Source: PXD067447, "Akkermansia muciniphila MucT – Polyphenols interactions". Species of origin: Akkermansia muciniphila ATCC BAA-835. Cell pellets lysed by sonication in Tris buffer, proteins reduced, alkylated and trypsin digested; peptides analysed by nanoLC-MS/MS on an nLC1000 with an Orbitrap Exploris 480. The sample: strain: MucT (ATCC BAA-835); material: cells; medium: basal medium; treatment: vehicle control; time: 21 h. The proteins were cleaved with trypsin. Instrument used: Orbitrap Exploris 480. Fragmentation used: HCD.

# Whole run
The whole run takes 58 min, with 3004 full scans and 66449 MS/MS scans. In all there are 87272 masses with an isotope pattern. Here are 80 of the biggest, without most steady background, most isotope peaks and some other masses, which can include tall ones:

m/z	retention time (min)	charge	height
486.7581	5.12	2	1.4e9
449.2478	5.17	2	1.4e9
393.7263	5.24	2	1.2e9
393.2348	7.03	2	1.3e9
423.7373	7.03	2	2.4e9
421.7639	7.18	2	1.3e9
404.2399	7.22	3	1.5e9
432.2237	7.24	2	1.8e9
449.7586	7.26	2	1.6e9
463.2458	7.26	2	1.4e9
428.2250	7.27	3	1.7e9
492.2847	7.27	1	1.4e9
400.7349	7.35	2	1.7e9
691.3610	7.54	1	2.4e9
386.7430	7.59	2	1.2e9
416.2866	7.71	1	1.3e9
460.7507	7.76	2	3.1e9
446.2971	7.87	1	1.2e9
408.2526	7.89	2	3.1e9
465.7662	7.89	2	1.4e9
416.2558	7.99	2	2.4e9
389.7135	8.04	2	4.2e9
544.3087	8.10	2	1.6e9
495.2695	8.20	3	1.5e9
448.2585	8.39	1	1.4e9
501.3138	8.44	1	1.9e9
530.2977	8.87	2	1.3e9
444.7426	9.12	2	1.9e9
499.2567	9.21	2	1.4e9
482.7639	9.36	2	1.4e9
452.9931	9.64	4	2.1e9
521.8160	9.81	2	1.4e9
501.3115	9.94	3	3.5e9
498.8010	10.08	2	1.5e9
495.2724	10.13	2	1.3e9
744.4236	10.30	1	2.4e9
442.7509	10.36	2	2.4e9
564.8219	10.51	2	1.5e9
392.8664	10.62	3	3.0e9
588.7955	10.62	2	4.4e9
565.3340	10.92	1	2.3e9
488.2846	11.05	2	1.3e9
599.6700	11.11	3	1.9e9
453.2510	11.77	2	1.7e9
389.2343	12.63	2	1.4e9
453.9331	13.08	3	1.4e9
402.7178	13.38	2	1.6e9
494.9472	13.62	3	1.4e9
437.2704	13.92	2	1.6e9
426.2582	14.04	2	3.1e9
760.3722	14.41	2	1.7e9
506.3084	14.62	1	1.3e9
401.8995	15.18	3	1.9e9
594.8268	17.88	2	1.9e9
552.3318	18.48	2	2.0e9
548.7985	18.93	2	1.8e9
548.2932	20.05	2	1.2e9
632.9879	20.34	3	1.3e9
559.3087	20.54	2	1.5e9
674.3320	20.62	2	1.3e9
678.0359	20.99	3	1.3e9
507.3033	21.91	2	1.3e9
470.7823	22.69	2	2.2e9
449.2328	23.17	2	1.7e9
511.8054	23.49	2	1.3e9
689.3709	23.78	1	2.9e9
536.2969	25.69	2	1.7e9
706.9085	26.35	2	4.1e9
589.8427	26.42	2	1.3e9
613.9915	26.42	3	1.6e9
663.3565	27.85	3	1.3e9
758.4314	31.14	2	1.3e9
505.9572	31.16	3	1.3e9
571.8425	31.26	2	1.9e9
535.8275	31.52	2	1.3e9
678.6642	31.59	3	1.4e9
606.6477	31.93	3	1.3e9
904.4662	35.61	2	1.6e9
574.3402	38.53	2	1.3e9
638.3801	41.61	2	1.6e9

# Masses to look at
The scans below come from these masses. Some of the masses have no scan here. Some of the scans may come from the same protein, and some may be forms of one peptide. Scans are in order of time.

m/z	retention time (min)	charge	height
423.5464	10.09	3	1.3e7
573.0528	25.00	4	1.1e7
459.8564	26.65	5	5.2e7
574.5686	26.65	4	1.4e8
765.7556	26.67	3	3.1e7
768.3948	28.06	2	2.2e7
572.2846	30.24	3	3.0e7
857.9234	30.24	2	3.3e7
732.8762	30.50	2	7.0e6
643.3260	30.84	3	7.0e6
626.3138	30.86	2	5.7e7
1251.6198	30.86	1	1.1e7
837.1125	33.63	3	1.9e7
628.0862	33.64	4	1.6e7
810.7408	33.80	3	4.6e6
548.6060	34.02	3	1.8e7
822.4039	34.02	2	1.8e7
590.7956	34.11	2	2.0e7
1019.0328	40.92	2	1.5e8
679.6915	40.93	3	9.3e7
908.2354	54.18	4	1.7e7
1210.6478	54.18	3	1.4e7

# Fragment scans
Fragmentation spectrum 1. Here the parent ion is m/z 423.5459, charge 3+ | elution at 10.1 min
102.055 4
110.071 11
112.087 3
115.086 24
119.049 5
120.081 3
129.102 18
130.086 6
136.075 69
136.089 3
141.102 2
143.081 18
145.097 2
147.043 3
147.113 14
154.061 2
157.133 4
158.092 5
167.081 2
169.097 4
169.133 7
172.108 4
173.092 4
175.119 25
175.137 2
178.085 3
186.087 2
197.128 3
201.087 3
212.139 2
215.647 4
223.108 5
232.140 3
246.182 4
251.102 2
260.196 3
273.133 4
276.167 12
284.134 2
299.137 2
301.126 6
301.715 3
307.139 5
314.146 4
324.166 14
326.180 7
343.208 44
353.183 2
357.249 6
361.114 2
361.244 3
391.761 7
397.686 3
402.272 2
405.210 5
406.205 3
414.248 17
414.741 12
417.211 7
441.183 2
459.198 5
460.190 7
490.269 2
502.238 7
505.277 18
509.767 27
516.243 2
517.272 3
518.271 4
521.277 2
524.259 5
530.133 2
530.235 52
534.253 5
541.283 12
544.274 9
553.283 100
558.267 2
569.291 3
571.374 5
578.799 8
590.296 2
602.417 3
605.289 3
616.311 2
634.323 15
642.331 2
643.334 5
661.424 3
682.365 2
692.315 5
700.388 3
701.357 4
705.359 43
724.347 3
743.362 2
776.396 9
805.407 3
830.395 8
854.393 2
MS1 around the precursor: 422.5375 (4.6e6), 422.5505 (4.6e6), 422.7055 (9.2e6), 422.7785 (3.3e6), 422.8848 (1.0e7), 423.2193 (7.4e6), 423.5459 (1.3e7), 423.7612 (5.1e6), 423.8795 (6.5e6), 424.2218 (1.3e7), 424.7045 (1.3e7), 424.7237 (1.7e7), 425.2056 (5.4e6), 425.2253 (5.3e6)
Suggested sequence: YSGRLSAEETR
Reliability: weak, 50%
Runners-up: YSGRISAEETR, weak, 50%
Mass alone cannot separate the I and L versions.
Identified fragments, assuming the first:
m/z 102.055: immonium E
m/z 112.087: immonium R-NH3
m/z 136.075: immonium Y
m/z 158.092: y1-NH3
m/z 175.119: y1
m/z 223.108: a2
m/z 251.102: b2
m/z 276.167: y2
m/z 405.210: y3
m/z 414.248: int SGRL
m/z 509.767: y9^2+
m/z 516.243: y4-H2O
m/z 534.253: y4
m/z 544.274: y10-H2O^2+
m/z 553.283: y10^2+
m/z 605.289: y5
m/z 692.315: y6
m/z 805.407: y7
Apparently also in the isolation window: AAAECGVVK (2+), giving b2 143.081, y1 147.113, y2 246.182, y4 402.272, y5 505.277, y6 634.323, y7 705.359, y8 776.396

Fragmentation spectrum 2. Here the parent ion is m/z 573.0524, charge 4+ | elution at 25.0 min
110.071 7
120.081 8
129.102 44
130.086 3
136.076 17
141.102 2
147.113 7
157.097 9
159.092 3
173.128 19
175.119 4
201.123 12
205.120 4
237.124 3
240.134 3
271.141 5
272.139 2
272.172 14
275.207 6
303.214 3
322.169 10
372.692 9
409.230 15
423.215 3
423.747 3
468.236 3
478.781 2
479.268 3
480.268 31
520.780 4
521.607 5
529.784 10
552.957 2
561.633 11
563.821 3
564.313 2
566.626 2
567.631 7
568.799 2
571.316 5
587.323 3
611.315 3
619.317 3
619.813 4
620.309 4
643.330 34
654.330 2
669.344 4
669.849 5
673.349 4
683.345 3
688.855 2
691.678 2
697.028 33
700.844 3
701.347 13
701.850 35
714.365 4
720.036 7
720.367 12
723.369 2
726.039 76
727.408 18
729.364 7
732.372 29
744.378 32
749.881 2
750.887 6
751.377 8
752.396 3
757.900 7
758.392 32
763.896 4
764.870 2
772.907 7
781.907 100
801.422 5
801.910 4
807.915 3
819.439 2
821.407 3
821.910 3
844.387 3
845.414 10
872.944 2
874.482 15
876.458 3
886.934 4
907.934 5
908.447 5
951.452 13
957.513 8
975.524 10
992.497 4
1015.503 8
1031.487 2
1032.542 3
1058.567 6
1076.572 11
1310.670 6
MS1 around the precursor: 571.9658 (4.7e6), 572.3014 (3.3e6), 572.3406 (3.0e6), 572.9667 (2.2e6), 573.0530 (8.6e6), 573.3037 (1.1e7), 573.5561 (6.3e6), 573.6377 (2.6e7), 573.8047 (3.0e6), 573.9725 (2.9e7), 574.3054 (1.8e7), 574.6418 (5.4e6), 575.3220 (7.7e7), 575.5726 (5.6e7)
Suggested sequence: LSAEETRAGREEALQMLEKK
Reliability: weak, 45%
Runners-up: ISAEETRAGREEALQMLEKK, weak, 45%
Mass alone cannot separate the I and L versions.
Identified fragments, assuming the first:
m/z 129.102: y1-H2O
m/z 130.086: y1-NH3
m/z 147.113: y1
m/z 173.128: a2
m/z 201.123: b2
m/z 275.207: y2
m/z 568.799: p-NH3^4+
m/z 587.323: y15^3+
m/z 673.349: y17^3+
m/z 697.028: y18^3+
m/z 700.844: b13^2+
m/z 726.039: y19^3+
m/z 821.407: b15^2+
m/z 821.910: b15^2+ 13C
m/z 886.934: b16^2+

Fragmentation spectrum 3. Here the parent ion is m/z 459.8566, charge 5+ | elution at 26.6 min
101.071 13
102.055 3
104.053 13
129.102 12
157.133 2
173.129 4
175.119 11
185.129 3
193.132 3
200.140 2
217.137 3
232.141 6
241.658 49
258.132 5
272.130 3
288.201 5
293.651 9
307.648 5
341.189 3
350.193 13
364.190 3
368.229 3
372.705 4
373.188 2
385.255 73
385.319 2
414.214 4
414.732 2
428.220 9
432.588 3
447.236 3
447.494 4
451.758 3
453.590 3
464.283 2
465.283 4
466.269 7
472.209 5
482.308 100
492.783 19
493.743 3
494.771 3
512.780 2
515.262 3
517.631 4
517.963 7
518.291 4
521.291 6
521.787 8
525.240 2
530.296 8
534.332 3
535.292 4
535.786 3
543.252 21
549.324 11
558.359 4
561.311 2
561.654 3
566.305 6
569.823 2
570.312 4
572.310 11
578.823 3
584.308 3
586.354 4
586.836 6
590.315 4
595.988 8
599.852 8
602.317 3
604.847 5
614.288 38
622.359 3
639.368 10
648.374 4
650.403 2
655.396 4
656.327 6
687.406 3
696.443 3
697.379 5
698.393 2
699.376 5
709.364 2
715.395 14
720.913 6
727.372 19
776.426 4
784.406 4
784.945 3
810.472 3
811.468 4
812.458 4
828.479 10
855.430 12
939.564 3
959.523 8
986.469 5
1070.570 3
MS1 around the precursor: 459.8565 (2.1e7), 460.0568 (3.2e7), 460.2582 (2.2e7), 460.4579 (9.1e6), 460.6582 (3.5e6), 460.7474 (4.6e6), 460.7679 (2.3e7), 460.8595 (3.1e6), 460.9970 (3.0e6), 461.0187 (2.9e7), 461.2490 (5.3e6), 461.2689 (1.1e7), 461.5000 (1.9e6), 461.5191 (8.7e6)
Suggested sequence: AGREEALQMLEKKDTLPPIR
Reliability: very strong, 99%
Identified fragments:
m/z 101.071: a2
m/z 102.055: immonium E
m/z 104.053: immonium M
m/z 157.133: int AL-CO
m/z 175.119: y1
m/z 185.129: int AL
m/z 193.132: y3^2+
m/z 241.658: y4^2+
m/z 272.130: b5^2+
m/z 288.201: y2
m/z 307.648: b6^2+
m/z 364.190: b7^2+
m/z 368.229: y3-NH3
m/z 373.188: int LQM
m/z 385.255: y3
m/z 414.214: b4
m/z 428.220: b8^2+
m/z 465.283: y4-NH3
m/z 482.308: y4
m/z 493.743: b9^2+
m/z 525.240: b5-H2O
m/z 534.332: y9^2+
m/z 543.252: b5
m/z 614.288: b6
m/z 655.396: y11^2+
m/z 696.443: y6
m/z 699.376: a7
m/z 709.364: b7-H2O
m/z 720.913: y12^2+
m/z 727.372: b7
m/z 776.426: y13-NH3^2+
m/z 784.945: y13^2+
m/z 811.468: y7
m/z 855.430: b8
m/z 939.564: y8
m/z 986.469: b9

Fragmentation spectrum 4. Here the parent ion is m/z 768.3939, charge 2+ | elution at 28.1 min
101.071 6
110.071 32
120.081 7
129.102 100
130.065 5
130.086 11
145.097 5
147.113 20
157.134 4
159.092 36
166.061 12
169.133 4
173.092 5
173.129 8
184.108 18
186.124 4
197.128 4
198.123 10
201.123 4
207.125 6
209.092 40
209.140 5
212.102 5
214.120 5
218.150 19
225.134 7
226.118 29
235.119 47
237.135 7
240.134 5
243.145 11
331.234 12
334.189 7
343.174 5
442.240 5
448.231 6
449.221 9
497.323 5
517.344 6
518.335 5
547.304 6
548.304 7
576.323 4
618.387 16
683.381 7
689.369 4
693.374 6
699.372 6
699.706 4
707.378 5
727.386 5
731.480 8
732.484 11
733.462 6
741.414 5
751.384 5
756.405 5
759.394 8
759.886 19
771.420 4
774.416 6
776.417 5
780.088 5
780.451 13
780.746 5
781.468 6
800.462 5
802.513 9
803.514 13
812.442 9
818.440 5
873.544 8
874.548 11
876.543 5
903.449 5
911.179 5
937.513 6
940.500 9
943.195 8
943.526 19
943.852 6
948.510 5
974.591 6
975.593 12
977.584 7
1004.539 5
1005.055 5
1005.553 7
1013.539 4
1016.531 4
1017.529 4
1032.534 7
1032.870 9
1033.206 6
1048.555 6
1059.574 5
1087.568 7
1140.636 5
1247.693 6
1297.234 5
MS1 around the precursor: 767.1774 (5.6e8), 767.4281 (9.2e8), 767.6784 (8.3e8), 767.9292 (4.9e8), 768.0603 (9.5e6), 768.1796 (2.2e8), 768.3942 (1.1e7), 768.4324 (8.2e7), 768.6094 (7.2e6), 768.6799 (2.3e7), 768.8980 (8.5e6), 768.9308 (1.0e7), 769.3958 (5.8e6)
Suggested sequence: QRLVWEQFC[Propionamide]QK
Reliability: very weak, 35%
Identified fragments:
m/z 101.071: a1
m/z 120.081: immonium F
m/z 129.102: y1-H2O
m/z 130.086: y1-NH3
m/z 147.113: y1
m/z 159.092: immonium W
m/z 449.221: y3
m/z 497.323: b4
m/z 759.394: p-H2O^2+
m/z 759.886: p-NH3^2+
m/z 812.442: b6
m/z 940.500: b7
m/z 1059.574: a8
m/z 1087.568: b8

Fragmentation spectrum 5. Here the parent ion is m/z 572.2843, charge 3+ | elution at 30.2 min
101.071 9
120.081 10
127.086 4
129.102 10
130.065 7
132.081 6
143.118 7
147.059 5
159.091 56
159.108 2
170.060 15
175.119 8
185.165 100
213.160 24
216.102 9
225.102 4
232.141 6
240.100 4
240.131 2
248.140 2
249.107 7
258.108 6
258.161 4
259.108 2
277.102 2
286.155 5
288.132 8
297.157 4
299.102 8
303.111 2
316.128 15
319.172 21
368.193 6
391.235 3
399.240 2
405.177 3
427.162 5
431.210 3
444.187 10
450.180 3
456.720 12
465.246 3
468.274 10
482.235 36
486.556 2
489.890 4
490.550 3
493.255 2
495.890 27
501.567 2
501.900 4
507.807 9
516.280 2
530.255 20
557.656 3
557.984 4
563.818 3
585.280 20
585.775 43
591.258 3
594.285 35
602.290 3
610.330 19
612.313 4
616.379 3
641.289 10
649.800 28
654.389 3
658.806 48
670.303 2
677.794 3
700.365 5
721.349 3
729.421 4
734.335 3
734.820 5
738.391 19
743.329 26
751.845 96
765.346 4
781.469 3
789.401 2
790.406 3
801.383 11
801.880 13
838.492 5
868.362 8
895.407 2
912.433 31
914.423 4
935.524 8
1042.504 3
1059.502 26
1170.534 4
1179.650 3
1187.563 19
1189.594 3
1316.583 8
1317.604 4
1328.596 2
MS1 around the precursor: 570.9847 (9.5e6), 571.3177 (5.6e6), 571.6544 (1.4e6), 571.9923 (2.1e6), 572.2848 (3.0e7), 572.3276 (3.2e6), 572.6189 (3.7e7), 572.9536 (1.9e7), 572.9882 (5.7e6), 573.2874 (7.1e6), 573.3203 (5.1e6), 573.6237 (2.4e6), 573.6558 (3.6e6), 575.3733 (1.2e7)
Suggested sequence: LVWEQFC[Propionamide]QKYSGR
Reliability: strong, 90%
Identified fragments:
m/z 101.071: immonium Q
m/z 120.081: immonium F
m/z 159.091: immonium W
m/z 175.119: y1
m/z 185.165: a2
m/z 213.160: b2
m/z 232.141: y2
m/z 258.108: int EQ
m/z 258.161: int VW-CO
m/z 286.155: int VW
m/z 288.132: int WE-CO
m/z 297.157: y5-NH3^2+
m/z 303.111: int C[Propionamide]Q
m/z 316.128: int WE
m/z 319.172: y3
m/z 399.240: b3
m/z 405.177: int EQF
m/z 431.210: int C[Propionamide]QK
m/z 444.187: int WEQ
m/z 450.180: int QFC[Propionamide]
m/z 456.720: y7^2+
m/z 482.235: y4
m/z 501.567: y11^3+
m/z 501.900: y11^3+ 13C
m/z 530.255: y8^2+
m/z 585.280: y9-H2O^2+
m/z 585.775: y9-NH3^2+
m/z 591.258: int WEQF
m/z 594.285: y9^2+
m/z 610.330: y5
m/z 649.800: y10-H2O^2+
m/z 658.806: y10^2+
m/z 738.391: y6
m/z 743.329: y11-NH3^2+
m/z 751.845: y11^2+
m/z 801.383: y12^2+
m/z 801.880: y12^2+ 13C
m/z 895.407: y7-NH3
m/z 912.433: y7
m/z 1059.502: y8
m/z 1170.534: y9-NH3
m/z 1187.563: y9

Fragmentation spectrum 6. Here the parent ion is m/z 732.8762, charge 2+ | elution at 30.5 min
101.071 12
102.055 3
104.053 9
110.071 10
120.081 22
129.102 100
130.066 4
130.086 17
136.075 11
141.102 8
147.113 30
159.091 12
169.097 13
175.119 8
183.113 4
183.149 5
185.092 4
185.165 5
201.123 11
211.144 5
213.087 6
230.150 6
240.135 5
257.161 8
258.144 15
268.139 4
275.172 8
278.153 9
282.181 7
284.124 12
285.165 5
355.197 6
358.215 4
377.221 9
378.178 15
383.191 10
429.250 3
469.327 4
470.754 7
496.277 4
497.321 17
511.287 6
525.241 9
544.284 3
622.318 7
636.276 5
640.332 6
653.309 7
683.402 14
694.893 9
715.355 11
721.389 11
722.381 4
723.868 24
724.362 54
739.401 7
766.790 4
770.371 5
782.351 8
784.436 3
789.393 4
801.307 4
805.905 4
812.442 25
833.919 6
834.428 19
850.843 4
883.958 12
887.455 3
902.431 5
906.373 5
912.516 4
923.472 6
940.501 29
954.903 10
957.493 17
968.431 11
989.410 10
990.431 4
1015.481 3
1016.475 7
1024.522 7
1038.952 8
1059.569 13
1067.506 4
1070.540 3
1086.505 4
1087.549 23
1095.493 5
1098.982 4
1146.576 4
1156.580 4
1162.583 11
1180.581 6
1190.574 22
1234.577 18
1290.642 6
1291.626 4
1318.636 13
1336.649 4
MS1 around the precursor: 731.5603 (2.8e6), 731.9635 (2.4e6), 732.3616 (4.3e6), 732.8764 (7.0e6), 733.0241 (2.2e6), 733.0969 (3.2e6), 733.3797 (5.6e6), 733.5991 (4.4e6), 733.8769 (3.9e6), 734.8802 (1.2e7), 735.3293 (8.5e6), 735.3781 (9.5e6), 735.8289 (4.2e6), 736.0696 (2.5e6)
Suggested sequence: QRLVWEQFCQK
Reliability: very strong, 98%
Identified fragments:
m/z 101.071: a1
m/z 102.055: immonium E
m/z 120.081: immonium F
m/z 129.102: y1-H2O
m/z 130.086: y1-NH3
m/z 147.113: y1
m/z 159.091: immonium W
m/z 257.161: y2-H2O
m/z 258.144: y2-NH3
m/z 268.139: b2-NH3
m/z 275.172: y2
m/z 285.165: b2
m/z 378.178: y3
m/z 469.327: a4
m/z 470.754: b7^2+
m/z 497.321: b4
m/z 544.284: b8^2+
m/z 636.276: y5-NH3
m/z 653.309: y5
m/z 683.402: b5
m/z 723.868: p-H2O^2+
m/z 724.362: p-NH3^2+
m/z 782.351: y6
m/z 812.442: b6
m/z 923.472: b7-NH3
m/z 940.501: b7
m/z 968.431: y7
m/z 1067.506: y8
m/z 1070.540: b8-NH3
m/z 1162.583: y9-H2O
m/z 1180.581: y9
m/z 1190.574: b9
m/z 1290.642: a10
m/z 1318.636: b10

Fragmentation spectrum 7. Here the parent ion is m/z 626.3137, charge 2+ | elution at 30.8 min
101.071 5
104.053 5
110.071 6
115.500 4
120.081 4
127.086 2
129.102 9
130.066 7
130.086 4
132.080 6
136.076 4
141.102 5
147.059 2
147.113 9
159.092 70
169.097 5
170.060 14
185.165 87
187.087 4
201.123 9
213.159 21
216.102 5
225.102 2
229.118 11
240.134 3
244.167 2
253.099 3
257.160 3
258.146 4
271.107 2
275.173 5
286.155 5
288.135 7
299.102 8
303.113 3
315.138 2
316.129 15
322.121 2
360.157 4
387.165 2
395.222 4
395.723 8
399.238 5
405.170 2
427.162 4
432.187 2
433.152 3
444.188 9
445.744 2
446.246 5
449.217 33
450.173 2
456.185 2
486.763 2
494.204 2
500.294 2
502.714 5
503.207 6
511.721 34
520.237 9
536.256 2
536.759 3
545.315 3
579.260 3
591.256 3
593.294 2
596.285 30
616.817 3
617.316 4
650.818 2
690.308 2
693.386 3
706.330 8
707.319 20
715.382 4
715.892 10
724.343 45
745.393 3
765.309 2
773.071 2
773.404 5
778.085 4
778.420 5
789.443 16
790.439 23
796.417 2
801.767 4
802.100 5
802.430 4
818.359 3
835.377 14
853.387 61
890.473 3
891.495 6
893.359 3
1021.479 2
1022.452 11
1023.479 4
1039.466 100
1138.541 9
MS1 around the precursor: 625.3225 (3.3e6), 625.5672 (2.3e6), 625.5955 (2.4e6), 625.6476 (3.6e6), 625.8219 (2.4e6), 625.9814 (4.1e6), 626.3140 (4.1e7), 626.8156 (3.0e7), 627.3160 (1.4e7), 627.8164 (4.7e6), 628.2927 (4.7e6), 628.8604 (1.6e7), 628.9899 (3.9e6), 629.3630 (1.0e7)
Against scan 5, this peptide measures about 463.22 Da lighter. The peaks in common include that scan's b2 and b3. Shifted by that mass: scan 5's y5 to 147.113 (y1 here), y6 to 275.173 (y2 here), y7 to 449.217 (y3 here), y8 to 596.285 (y4 here), y9 to 724.343 (y5 here).
Suggested sequence: LVWEQFC[Propionamide]QK
Reliability: strong, 90%
Identified fragments:
m/z 101.071: immonium Q
m/z 120.081: immonium F
m/z 129.102: y1-H2O
m/z 130.086: y1-NH3
m/z 147.113: y1
m/z 159.092: immonium W
m/z 185.165: a2
m/z 213.159: b2
m/z 257.160: y2-H2O
m/z 258.146: y2-NH3
m/z 275.173: y2
m/z 286.155: int VW
m/z 288.135: int WE-CO
m/z 303.113: int C[Propionamide]Q
m/z 316.129: int WE
m/z 322.121: int FC[Propionamide]
m/z 399.238: b3
m/z 432.187: y3-NH3
m/z 444.188: int WEQ
m/z 449.217: y3
m/z 511.721: y7-NH3^2+
m/z 520.237: y7^2+
m/z 579.260: y4-NH3
m/z 591.256: int WEQF
m/z 596.285: y4
m/z 707.319: y5-NH3
m/z 724.343: y5
m/z 835.377: y6-H2O
m/z 853.387: y6
m/z 1039.466: y7
m/z 1138.541: y8

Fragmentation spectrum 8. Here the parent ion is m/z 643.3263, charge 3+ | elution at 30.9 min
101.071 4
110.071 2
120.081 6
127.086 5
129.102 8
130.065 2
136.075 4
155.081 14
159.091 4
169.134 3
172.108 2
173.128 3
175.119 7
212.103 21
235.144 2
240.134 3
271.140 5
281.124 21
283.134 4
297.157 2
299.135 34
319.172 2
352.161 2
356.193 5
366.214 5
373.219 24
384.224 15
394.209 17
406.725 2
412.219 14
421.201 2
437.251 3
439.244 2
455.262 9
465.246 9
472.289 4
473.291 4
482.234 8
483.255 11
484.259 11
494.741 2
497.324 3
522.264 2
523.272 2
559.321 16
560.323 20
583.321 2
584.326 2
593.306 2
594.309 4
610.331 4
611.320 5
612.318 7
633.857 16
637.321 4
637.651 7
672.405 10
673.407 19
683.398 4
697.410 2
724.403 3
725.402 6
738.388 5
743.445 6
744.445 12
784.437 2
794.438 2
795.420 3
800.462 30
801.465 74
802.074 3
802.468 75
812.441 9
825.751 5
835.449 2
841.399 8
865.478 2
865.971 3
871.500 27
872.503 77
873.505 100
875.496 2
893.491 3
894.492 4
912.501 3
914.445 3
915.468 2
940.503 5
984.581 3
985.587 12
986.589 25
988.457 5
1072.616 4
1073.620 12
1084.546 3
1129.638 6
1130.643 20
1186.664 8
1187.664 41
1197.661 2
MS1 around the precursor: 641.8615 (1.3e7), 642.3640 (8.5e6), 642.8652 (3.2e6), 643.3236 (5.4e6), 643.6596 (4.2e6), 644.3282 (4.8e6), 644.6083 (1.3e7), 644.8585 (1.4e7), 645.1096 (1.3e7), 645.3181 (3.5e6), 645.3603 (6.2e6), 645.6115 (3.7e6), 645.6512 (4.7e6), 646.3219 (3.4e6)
Relative to scan 6, this peptide measures about 463.22 Da heavier. The peaks in common include scan 6's b4, b5, b6 and b7. Moved by the same mass: that scan's y1 to 610.331 (y5 here), y2 to 738.388 (y6 here), y3 to 841.399 (y7 here).
Suggested sequence: QRLVWEQFCQKYSGR
Reliability: strong, 90%
Identified fragments:
m/z 101.071: a1
m/z 120.081: immonium F
m/z 136.075: immonium Y
m/z 159.091: immonium W
m/z 175.119: y1
m/z 297.157: y5-NH3^2+
m/z 319.172: y3
m/z 406.725: b6^2+
m/z 421.201: y7^2+
m/z 482.234: y4
m/z 494.741: y8^2+
m/z 497.324: b4
m/z 593.306: y5-NH3
m/z 610.331: y5
m/z 637.321: p-H2O^3+
m/z 637.651: p-NH3^3+
m/z 683.398: b5
m/z 738.388: y6
m/z 794.438: b6-H2O
m/z 795.420: b6-NH3
m/z 812.441: b6
m/z 841.399: y7
m/z 912.501: a7
m/z 940.503: b7

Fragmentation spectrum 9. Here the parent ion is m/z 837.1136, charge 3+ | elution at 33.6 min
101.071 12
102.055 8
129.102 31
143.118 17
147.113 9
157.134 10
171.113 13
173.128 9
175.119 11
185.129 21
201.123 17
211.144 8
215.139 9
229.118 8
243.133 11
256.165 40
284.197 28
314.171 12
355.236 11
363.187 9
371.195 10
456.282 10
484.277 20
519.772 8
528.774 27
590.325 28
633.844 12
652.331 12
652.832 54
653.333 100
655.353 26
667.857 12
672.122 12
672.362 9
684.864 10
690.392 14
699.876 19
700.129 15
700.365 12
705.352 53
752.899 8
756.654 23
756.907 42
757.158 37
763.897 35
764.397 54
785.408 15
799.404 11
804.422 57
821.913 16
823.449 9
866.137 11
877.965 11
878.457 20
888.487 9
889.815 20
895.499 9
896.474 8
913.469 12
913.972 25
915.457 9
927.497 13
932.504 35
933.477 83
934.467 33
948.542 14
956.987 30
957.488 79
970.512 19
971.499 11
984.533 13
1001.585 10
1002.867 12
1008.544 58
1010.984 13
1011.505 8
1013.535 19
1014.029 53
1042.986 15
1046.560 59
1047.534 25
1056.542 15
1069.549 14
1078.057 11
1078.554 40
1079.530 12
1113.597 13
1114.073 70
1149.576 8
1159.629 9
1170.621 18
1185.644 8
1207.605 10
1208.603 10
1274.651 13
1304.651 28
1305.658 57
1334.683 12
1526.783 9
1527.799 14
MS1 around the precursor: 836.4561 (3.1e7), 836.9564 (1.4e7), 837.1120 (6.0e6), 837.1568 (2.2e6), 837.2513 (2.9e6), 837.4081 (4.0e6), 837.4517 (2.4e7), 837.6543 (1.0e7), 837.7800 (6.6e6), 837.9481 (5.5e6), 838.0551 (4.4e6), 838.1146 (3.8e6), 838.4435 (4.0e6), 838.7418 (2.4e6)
Suggested sequence: GLIAEISALDPEDKYGFAKKSEK
Reliability: strong, 90%
Identified fragments:
m/z 102.055: immonium E
m/z 129.102: y1-H2O
m/z 143.118: a2
m/z 147.113: y1
m/z 171.113: b2
m/z 284.197: b3
m/z 355.236: b4
m/z 363.187: y3
m/z 456.282: a5
m/z 484.277: b5
m/z 763.897: y13^2+
m/z 764.397: y13^2+ 13C
m/z 799.404: b15-H2O^2+
m/z 913.469: y16^2+
m/z 913.972: y16^2+ 13C
m/z 956.987: y17^2+
m/z 1013.535: y18^2+
m/z 1078.057: y19^2+
m/z 1526.783: y13
m/z 1527.799: y13 13C

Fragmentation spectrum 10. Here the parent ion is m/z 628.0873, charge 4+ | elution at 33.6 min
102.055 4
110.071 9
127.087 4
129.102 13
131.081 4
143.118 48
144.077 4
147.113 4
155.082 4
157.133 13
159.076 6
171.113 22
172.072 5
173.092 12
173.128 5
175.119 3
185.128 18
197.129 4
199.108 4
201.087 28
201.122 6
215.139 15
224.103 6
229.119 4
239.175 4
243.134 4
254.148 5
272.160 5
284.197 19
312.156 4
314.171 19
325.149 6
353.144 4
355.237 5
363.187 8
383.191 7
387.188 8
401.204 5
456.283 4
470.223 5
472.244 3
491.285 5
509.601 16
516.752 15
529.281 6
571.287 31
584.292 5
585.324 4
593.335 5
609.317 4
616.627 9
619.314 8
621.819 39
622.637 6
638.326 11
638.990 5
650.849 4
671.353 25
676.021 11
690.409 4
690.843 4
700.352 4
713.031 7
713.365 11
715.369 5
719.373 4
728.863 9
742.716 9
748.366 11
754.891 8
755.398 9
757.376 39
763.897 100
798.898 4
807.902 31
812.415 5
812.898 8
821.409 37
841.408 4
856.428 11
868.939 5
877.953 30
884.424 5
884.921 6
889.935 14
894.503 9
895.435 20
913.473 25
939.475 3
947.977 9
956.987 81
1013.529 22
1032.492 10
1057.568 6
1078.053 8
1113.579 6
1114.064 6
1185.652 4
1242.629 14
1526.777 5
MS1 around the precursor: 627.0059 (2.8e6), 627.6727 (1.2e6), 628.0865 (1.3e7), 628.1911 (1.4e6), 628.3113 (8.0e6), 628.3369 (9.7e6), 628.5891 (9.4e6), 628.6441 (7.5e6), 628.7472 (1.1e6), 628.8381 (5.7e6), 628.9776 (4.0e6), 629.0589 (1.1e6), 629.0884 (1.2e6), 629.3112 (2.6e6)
Same neutral mass as scan 9, in a different charge state and at about the same time. The peaks in common include that scan's y1, y3, y13, y13^2+, y16^2+, y17^2+, y18^2+ and y19^2+.
Suggested sequence: GLIAEISALDPEDKYGFAKKSEK
Reliability: very strong, 99%
Identified fragments:
m/z 102.055: immonium E
m/z 129.102: y1-H2O
m/z 131.081: int SA-CO
m/z 143.118: a2
m/z 147.113: y1
m/z 157.133: int IA-CO
m/z 159.076: int SA
m/z 171.113: b2
m/z 173.092: y3-H2O^2+
m/z 173.128: int IS-CO
m/z 185.128: int IA
m/z 201.087: int AE
m/z 201.122: int IS
m/z 215.139: int EI-CO
m/z 229.119: int LD
m/z 243.134: int EI
m/z 254.148: int ISA-H2O
m/z 272.160: int ISA
m/z 284.197: b3
m/z 314.171: int IAE
m/z 355.237: b4
m/z 363.187: y3
m/z 387.188: int SALD
m/z 401.204: int AEIS
m/z 470.223: int PEDK
m/z 491.285: y4
m/z 509.601: y13^3+
m/z 593.335: y10^2+
m/z 609.317: y16^3+
m/z 638.326: y17^3+
m/z 650.849: y11^2+
m/z 676.021: y18^3+
m/z 690.409: y6
m/z 715.369: y12^2+
m/z 742.716: y20^3+
m/z 754.891: y13-H2O^2+
m/z 755.398: y13-H2O^2+ 13C
m/z 763.897: y13^2+
m/z 812.898: y14-NH3^2+
m/z 821.409: y14^2+
m/z 868.939: y15-H2O^2+
m/z 877.953: y15^2+
m/z 894.503: y8
m/z 913.473: y16^2+
m/z 947.977: y17-H2O^2+
m/z 956.987: y17^2+
m/z 1013.529: y18^2+
m/z 1057.568: y9
m/z 1078.053: y19^2+
m/z 1526.777: y13
Apparently also in the isolation window: NGPTGDVPLHFEAELMR (3+), giving b2 172.072, y1 175.119, y6 748.366, y7 895.435, y8 1032.492, y10 1242.629

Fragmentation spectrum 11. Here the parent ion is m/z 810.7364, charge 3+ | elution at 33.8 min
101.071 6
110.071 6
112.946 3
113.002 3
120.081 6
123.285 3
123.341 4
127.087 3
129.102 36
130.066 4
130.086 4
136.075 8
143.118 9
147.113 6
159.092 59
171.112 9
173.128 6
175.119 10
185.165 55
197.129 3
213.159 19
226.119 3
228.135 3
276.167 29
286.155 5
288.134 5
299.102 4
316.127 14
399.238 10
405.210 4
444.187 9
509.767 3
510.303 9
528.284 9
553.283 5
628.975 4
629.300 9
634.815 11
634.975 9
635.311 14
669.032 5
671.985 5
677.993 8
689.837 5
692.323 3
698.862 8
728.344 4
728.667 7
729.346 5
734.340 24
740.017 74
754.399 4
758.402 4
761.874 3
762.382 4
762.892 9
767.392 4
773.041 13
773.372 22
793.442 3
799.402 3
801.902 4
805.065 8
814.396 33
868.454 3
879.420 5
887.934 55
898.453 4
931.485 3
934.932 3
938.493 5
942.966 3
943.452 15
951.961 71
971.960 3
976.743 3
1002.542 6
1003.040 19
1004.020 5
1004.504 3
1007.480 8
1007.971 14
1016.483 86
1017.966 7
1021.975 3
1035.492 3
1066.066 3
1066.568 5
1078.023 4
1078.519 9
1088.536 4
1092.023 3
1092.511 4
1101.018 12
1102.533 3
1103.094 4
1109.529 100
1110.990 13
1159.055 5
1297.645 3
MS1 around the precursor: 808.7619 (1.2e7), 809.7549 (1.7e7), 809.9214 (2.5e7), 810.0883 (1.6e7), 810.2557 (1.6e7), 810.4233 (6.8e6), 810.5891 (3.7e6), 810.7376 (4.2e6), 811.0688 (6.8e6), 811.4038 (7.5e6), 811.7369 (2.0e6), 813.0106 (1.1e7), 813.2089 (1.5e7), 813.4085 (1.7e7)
Against scan 5, this peptide measures about 715.36 Da heavier. Recurring here: that scan's b2, b3 and y1. Moved by the same mass, divided by the ion's charge: that scan's y7^2+ to 814.396 (y14^2+ here), y8^2+ to 887.934 (y15^2+ here), y9^2+ to 951.961 (y16^2+ here), y10^2+ to 1016.483 (y17^2+ here), y11^2+ to 1109.529 (y18^2+ here).
Suggested sequence: LVWEQFCQKYSGRLSAEETR
Reliability: very strong, 99%
Identified fragments:
m/z 101.071: immonium Q
m/z 120.081: immonium F
m/z 136.075: immonium Y
m/z 159.092: immonium W
m/z 175.119: y1
m/z 185.165: a2
m/z 213.159: b2
m/z 276.167: y2
m/z 286.155: int VW
m/z 288.134: int WE-CO
m/z 316.127: int WE
m/z 399.238: b3
m/z 405.210: y3
m/z 444.187: int WEQ
m/z 509.767: y9^2+
m/z 528.284: b4
m/z 553.283: y10^2+
m/z 634.815: y11^2+
m/z 635.311: y11^2+ 13C
m/z 677.993: y17^3+
m/z 692.323: y6
m/z 698.862: y12^2+
m/z 740.017: y18^3+
m/z 762.892: y13^2+
m/z 773.041: y19^3+
m/z 773.372: y19^3+ 13C
m/z 805.065: p-NH3^3+
m/z 814.396: y14^2+
m/z 879.420: y15-NH3^2+
m/z 887.934: y15^2+
m/z 943.452: y16-NH3^2+
m/z 951.961: y16^2+
m/z 1007.480: y17-H2O^2+
m/z 1007.971: y17-NH3^2+
m/z 1016.483: y17^2+
m/z 1078.023: b18^2+
m/z 1078.519: b18^2+ 13C
m/z 1088.536: y10-NH3
m/z 1109.529: y18^2+
m/z 1159.055: y19^2+

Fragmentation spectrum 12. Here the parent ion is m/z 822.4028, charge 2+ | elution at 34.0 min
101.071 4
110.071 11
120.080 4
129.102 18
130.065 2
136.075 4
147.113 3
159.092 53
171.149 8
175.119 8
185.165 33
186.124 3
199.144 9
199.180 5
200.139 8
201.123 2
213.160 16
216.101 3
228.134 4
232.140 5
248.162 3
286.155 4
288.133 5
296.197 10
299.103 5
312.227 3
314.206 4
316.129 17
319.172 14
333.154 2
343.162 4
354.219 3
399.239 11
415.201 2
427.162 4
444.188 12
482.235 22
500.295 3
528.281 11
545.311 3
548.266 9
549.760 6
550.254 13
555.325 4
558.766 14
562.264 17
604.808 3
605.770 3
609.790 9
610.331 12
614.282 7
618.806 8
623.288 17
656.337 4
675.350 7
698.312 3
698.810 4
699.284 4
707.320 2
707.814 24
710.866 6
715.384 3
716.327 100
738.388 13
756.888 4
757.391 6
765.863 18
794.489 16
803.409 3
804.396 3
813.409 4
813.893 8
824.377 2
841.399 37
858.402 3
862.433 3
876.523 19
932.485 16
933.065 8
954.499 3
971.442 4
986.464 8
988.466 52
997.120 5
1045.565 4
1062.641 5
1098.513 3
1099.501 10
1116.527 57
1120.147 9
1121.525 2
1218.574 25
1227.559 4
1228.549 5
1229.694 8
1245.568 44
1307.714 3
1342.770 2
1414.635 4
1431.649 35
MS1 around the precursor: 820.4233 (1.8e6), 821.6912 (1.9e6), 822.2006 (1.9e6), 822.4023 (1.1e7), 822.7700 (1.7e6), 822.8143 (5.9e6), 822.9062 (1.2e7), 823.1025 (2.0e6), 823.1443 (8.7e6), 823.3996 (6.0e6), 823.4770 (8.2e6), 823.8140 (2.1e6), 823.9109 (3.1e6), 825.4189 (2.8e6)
Relative to scan 5, this peptide measures about 71.04 Da lighter. Shared peaks include scan 5's b2, b3, y1, y2, y3, y4, y5 and y6. Shifted by that mass, divided by the ion's charge: that scan's y7 to 841.399, y8 to 988.466, y9 to 1116.527, y9^2+ to 558.766, y10^2+ to 623.288.
Suggested sequence: LVWEQFCQKYSGR
Reliability: very strong, 99%
Identified fragments:
m/z 101.071: immonium Q
m/z 120.080: immonium F
m/z 136.075: immonium Y
m/z 159.092: immonium W
m/z 175.119: y1
m/z 185.165: a2
m/z 213.160: b2
m/z 232.140: y2
m/z 286.155: int VW
m/z 288.133: int WE-CO
m/z 316.129: int WE
m/z 319.172: y3
m/z 399.239: b3
m/z 444.188: int WEQ
m/z 482.235: y4
m/z 528.281: b4
m/z 549.760: y9-H2O^2+
m/z 550.254: y9-NH3^2+
m/z 558.766: y9^2+
m/z 610.331: y5
m/z 614.282: y10-H2O^2+
m/z 623.288: y10^2+
m/z 656.337: b5
m/z 707.320: y11-H2O^2+
m/z 707.814: y11-NH3^2+
m/z 716.327: y11^2+
m/z 738.388: y6
m/z 765.863: y12^2+
m/z 803.409: b6
m/z 813.893: p-NH3^2+
m/z 824.377: y7-NH3
m/z 841.399: y7
m/z 971.442: y8-NH3
m/z 988.466: y8
m/z 1098.513: y9-H2O
m/z 1099.501: y9-NH3
m/z 1116.527: y9
m/z 1227.559: y10-H2O
m/z 1228.549: y10-NH3
m/z 1245.568: y10
m/z 1431.649: y11

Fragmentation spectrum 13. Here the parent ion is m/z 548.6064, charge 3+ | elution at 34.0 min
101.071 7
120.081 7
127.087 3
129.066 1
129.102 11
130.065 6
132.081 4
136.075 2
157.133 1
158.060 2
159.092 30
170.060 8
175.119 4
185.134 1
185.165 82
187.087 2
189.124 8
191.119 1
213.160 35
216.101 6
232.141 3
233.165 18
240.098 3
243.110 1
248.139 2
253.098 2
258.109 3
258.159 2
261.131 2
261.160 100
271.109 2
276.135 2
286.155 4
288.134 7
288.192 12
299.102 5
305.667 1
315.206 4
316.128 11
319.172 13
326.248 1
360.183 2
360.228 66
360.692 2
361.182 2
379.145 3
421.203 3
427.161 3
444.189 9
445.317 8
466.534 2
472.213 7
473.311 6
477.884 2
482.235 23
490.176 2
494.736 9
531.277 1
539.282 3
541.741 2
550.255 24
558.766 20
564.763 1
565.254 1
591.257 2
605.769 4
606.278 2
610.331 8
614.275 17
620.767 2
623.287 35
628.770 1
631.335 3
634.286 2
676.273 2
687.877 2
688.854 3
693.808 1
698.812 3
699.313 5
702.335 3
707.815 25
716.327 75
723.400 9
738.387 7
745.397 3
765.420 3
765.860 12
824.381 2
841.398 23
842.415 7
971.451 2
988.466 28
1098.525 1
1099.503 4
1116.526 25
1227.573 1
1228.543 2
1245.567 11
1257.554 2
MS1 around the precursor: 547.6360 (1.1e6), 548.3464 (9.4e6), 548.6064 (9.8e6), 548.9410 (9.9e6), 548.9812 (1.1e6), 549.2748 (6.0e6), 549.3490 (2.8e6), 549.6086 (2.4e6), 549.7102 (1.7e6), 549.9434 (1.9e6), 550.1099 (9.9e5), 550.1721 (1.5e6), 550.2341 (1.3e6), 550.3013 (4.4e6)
The same neutral mass as scan 12, in a different charge state and at about the same time. The peaks in common include that scan's y7, y8, y9, y9^2+, y10, y10^2+, y11^2+ and y12^2+.
Suggested sequence: LVWEQFCQKYSGR
Reliability: very strong, 99%
Identified fragments:
m/z 101.071: immonium Q
m/z 120.081: immonium F
m/z 136.075: immonium Y
m/z 159.092: immonium W
m/z 175.119: y1
m/z 185.165: a2
m/z 213.160: b2
m/z 232.141: y2
m/z 240.098: int EQ-H2O
m/z 248.139: int QF-CO
m/z 258.109: int EQ
m/z 258.159: int VW-CO
m/z 276.135: int QF
m/z 286.155: int VW
m/z 288.134: int WE-CO
m/z 305.667: y5^2+
m/z 316.128: int WE
m/z 319.172: y3
m/z 360.692: y6-H2O^2+
m/z 361.182: y6-NH3^2+
m/z 379.145: int QFC
m/z 421.203: y7^2+
m/z 444.189: int WEQ
m/z 477.884: y11^3+
m/z 482.235: y4
m/z 494.736: y8^2+
m/z 550.255: y9-NH3^2+
m/z 558.766: y9^2+
m/z 591.257: int WEQF
m/z 610.331: y5
m/z 623.287: y10^2+
m/z 707.815: y11-NH3^2+
m/z 716.327: y11^2+
m/z 738.387: y6
m/z 765.860: y12^2+
m/z 841.398: y7
m/z 988.466: y8
m/z 1099.503: y9-NH3
m/z 1116.526: y9
m/z 1228.543: y10-NH3
m/z 1245.567: y10

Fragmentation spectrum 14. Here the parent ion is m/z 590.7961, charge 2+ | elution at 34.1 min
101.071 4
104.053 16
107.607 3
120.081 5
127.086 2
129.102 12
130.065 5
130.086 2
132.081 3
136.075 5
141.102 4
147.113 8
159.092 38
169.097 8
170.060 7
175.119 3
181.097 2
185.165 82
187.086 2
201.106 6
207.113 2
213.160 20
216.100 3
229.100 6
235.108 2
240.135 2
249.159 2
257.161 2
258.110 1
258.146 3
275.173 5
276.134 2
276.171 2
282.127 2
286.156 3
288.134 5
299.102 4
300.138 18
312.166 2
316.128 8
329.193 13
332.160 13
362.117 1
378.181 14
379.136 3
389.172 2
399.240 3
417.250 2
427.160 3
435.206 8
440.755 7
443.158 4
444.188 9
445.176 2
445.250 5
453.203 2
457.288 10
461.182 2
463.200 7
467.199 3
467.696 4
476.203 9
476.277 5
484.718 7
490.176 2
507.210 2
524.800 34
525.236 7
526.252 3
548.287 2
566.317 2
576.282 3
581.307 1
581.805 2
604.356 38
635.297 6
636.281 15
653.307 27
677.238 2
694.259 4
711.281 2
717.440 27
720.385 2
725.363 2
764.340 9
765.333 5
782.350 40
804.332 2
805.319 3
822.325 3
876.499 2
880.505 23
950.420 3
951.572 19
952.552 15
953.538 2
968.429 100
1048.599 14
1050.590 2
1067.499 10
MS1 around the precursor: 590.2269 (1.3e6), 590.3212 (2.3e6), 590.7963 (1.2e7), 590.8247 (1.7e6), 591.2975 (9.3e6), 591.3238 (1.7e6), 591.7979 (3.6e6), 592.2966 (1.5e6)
Compared with scan 7, this peptide measures about 71.04 Da lighter. Shared peaks include scan 7's b2, b3, y1 and y2. Moved by the same mass, divided by the ion's charge: scan 7's y3 to 378.181, y5 to 653.307, y6 to 782.350, y7 to 968.429, y7^2+ to 484.718.
Suggested sequence: LVWEQFCQK
Reliability: very strong, 99%
Identified fragments:
m/z 101.071: immonium Q
m/z 120.081: immonium F
m/z 129.102: y1-H2O
m/z 130.086: y1-NH3
m/z 147.113: y1
m/z 159.092: immonium W
m/z 185.165: a2
m/z 213.160: b2
m/z 257.161: y2-H2O
m/z 258.110: int EQ
m/z 258.146: y2-NH3
m/z 275.173: y2
m/z 276.134: int QF
m/z 286.156: int VW
m/z 288.134: int WE-CO
m/z 316.128: int WE
m/z 378.181: y3
m/z 399.240: b3
m/z 444.188: int WEQ
m/z 476.203: y7-NH3^2+
m/z 484.718: y7^2+
m/z 636.281: y5-NH3
m/z 653.307: y5
m/z 764.340: y6-H2O
m/z 782.350: y6
m/z 950.420: y7-H2O
m/z 968.429: y7
m/z 1067.499: y8

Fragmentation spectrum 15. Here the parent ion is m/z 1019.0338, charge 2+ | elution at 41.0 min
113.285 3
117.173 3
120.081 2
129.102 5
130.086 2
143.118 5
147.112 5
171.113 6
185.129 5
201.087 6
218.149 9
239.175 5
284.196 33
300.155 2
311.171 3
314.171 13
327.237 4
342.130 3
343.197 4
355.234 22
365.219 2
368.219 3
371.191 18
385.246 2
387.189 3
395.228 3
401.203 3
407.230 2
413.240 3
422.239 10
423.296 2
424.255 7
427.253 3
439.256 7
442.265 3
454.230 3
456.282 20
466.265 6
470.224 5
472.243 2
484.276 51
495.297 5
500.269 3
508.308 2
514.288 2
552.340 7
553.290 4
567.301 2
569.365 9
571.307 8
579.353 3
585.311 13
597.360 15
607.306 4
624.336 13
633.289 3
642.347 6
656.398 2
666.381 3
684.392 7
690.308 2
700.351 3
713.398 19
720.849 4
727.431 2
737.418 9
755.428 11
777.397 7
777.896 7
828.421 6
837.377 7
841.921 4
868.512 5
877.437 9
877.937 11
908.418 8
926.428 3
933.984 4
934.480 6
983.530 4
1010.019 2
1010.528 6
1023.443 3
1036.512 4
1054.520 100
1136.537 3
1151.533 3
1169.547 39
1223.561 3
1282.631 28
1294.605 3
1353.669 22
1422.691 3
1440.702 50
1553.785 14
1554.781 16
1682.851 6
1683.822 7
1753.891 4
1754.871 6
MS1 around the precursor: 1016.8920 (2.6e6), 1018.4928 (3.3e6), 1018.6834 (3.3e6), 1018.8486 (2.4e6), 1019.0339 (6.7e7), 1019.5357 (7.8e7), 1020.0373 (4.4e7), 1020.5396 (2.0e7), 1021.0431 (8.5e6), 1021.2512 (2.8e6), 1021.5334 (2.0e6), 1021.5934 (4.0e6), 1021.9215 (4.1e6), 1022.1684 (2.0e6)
Relative to scan 9, the neutral mass is about 472.27 Da lighter. The peaks in common include scan 9's b2, b3, b4, b5 and y1. Moved by the same mass, divided by the ion's charge: scan 9's y13 to 1054.520 (y9 here), y17^2+ to 720.849 (y13^2+ here), y18^2+ to 777.397 (y14^2+ here), y19^2+ to 841.921 (y15^2+ here).
Suggested sequence: GLIAEISALDPEDKYGFAK
Reliability: very strong, 99%
Identified fragments:
m/z 120.081: immonium F
m/z 129.102: y1-H2O
m/z 130.086: y1-NH3
m/z 143.118: a2
m/z 147.112: y1
m/z 171.113: b2
m/z 185.129: int IA
m/z 201.087: int AE
m/z 218.149: y2
m/z 284.196: b3
m/z 300.155: int ALD
m/z 314.171: int IAE
m/z 327.237: a4
m/z 342.130: int DPE
m/z 355.234: b4
m/z 365.219: y3
m/z 385.246: int ISAL
m/z 387.189: int SALD
m/z 401.203: int AEIS
m/z 422.239: y4
m/z 427.253: int LIAE
m/z 456.282: a5
m/z 466.265: b5-H2O
m/z 470.224: int PEDK
m/z 484.276: b5
m/z 569.365: a6
m/z 579.353: b6-H2O
m/z 597.360: b6
m/z 633.289: int PEDKY
m/z 656.398: a7
m/z 666.381: b7-H2O
m/z 684.392: b7
m/z 690.308: int PEDKYG
m/z 713.398: y6
m/z 720.849: y13^2+
m/z 727.431: a8
m/z 737.418: b8-H2O
m/z 755.428: b8
m/z 777.397: y14^2+
m/z 777.896: y14^2+ 13C
m/z 828.421: y7
m/z 841.921: y15^2+
m/z 868.512: b9
m/z 877.437: y16^2+
m/z 877.937: y16^2+ 13C
m/z 933.984: y17^2+
m/z 934.480: y17^2+ 13C
m/z 1010.019: p-H2O^2+
m/z 1036.512: y9-H2O
m/z 1054.520: y9
m/z 1151.533: y10-H2O
m/z 1169.547: y10
m/z 1282.631: y11
m/z 1353.669: y12
m/z 1422.691: y13-H2O
m/z 1440.702: y13
m/z 1553.785: y14
m/z 1554.781: y14 13C

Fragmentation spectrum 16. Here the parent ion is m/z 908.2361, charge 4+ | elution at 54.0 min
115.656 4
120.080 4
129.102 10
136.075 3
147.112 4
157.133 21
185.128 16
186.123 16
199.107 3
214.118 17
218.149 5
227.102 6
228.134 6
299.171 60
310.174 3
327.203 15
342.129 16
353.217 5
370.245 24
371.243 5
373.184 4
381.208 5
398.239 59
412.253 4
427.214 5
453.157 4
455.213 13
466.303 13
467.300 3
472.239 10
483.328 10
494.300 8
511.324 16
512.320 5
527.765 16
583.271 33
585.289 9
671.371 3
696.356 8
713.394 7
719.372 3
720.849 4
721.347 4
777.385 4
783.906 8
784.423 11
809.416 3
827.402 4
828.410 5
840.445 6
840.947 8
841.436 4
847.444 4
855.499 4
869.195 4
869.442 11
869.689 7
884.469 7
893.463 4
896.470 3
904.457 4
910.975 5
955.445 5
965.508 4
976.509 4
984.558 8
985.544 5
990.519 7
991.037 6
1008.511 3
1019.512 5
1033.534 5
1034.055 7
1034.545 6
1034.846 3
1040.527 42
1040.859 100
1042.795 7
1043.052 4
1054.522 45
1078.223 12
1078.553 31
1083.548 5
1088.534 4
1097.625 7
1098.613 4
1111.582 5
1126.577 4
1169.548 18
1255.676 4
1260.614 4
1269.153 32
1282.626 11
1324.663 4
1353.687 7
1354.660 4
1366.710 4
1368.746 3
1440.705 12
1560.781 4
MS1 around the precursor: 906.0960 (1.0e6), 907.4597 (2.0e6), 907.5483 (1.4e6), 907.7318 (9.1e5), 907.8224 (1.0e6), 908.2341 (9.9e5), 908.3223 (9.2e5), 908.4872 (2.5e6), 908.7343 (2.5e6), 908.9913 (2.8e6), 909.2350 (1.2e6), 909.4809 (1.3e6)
Relative to scan 15, this peptide measures about 1592.86 Da heavier. The peaks in common include scan 15's y7, y9, y10, y11, y12, y13, y13^2+ and y14^2+.
Suggested sequence: ALNVLPEDLQPFQKGLIAEISALDPEDKYGFAK
Reliability: very strong, 99%
Identified fragments:
m/z 120.080: immonium F
m/z 129.102: y1-H2O
m/z 136.075: immonium Y
m/z 147.112: y1
m/z 157.133: a2
m/z 185.128: b2
m/z 186.123: int KG
m/z 199.107: int PE-CO
m/z 214.118: int NV
m/z 218.149: y2
m/z 227.102: int PE
m/z 228.134: int LN
m/z 299.171: b3
m/z 327.203: int LNV
m/z 342.129: int PED
m/z 370.245: a4
m/z 373.184: int QPF
m/z 381.208: b4-NH3
m/z 398.239: b4
m/z 455.213: int LPED
m/z 483.328: a5
m/z 494.300: b5-NH3
m/z 511.324: b5
m/z 527.765: y9^2+
m/z 583.271: int PEDLQ
m/z 585.289: y16^3+
m/z 713.394: y6
m/z 720.849: y13^2+
m/z 721.347: y13^2+ 13C
m/z 777.385: y14^2+
m/z 828.410: y7
m/z 990.519: y18^2+
m/z 1040.527: y28^3+
m/z 1040.859: y28^3+ 13C
m/z 1054.522: y9
m/z 1078.223: y29^3+
m/z 1078.553: y29^3+ 13C
m/z 1169.548: y10
m/z 1269.153: y23^2+
m/z 1282.626: y11
m/z 1324.663: y24-NH3^2+
m/z 1353.687: y12
m/z 1440.705: y13

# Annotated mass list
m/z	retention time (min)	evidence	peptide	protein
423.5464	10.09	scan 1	YSGRLSAEETR (I or L uncertain)	Thioredoxin domain (B2UN47)
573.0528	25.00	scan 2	LSAEETRAGREEALQMLEKK (I or L uncertain)	Thioredoxin domain (B2UN47)
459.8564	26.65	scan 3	AGREEALQMLEKKDTLPPIR	Thioredoxin domain (B2UN47)
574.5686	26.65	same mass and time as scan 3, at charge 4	AGREEALQMLEKKDTLPPIR	Thioredoxin domain (B2UN47)
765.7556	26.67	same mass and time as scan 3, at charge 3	AGREEALQMLEKKDTLPPIR	Thioredoxin domain (B2UN47)
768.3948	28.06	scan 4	QRLVWEQFC[Propionamide]QK (only a guess)	Thioredoxin domain (B2UN47), if the peptide is right
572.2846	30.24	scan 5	LVWEQFC[Propionamide]QKYSGR	Thioredoxin domain (B2UN47)
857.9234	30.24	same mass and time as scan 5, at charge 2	LVWEQFC[Propionamide]QKYSGR	Thioredoxin domain (B2UN47)
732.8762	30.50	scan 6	QRLVWEQFCQK	Thioredoxin domain (B2UN47)
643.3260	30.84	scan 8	QRLVWEQFCQKYSGR	Thioredoxin domain (B2UN47)
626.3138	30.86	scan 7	LVWEQFC[Propionamide]QK	Thioredoxin domain (B2UN47)
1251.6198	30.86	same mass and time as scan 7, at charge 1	LVWEQFC[Propionamide]QK	Thioredoxin domain (B2UN47)
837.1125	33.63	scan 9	GLIAEISALDPEDKYGFAKKSEK	Thioredoxin domain (B2UN47)
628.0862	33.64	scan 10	GLIAEISALDPEDKYGFAKKSEK	Thioredoxin domain (B2UN47)
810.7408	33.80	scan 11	LVWEQFCQKYSGRLSAEETR	Thioredoxin domain (B2UN47)
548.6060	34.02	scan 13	LVWEQFCQKYSGR	Thioredoxin domain (B2UN47)
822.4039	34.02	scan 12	LVWEQFCQKYSGR	Thioredoxin domain (B2UN47)
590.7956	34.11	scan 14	LVWEQFCQK	Thioredoxin domain (B2UN47)
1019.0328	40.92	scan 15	GLIAEISALDPEDKYGFAK	Thioredoxin domain (B2UN47)
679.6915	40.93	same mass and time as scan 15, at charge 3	GLIAEISALDPEDKYGFAK	Thioredoxin domain (B2UN47)
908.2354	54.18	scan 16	ALNVLPEDLQPFQKGLIAEISALDPEDKYGFAK	Thioredoxin domain (B2UN47)
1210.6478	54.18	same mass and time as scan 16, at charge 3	ALNVLPEDLQPFQKGLIAEISALDPEDKYGFAK	Thioredoxin domain (B2UN47)

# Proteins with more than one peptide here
- Scans 1, 2, 3, 5, 6, 7, 8, 9, 10, 11, 12, 13, 14, 15 and 16: 11 peptides of Thioredoxin domain (Amuc_1841, B2UN47). These scans cover residues 175-211 and 218-259 of its 314 residues. Scan 4 may belong here too.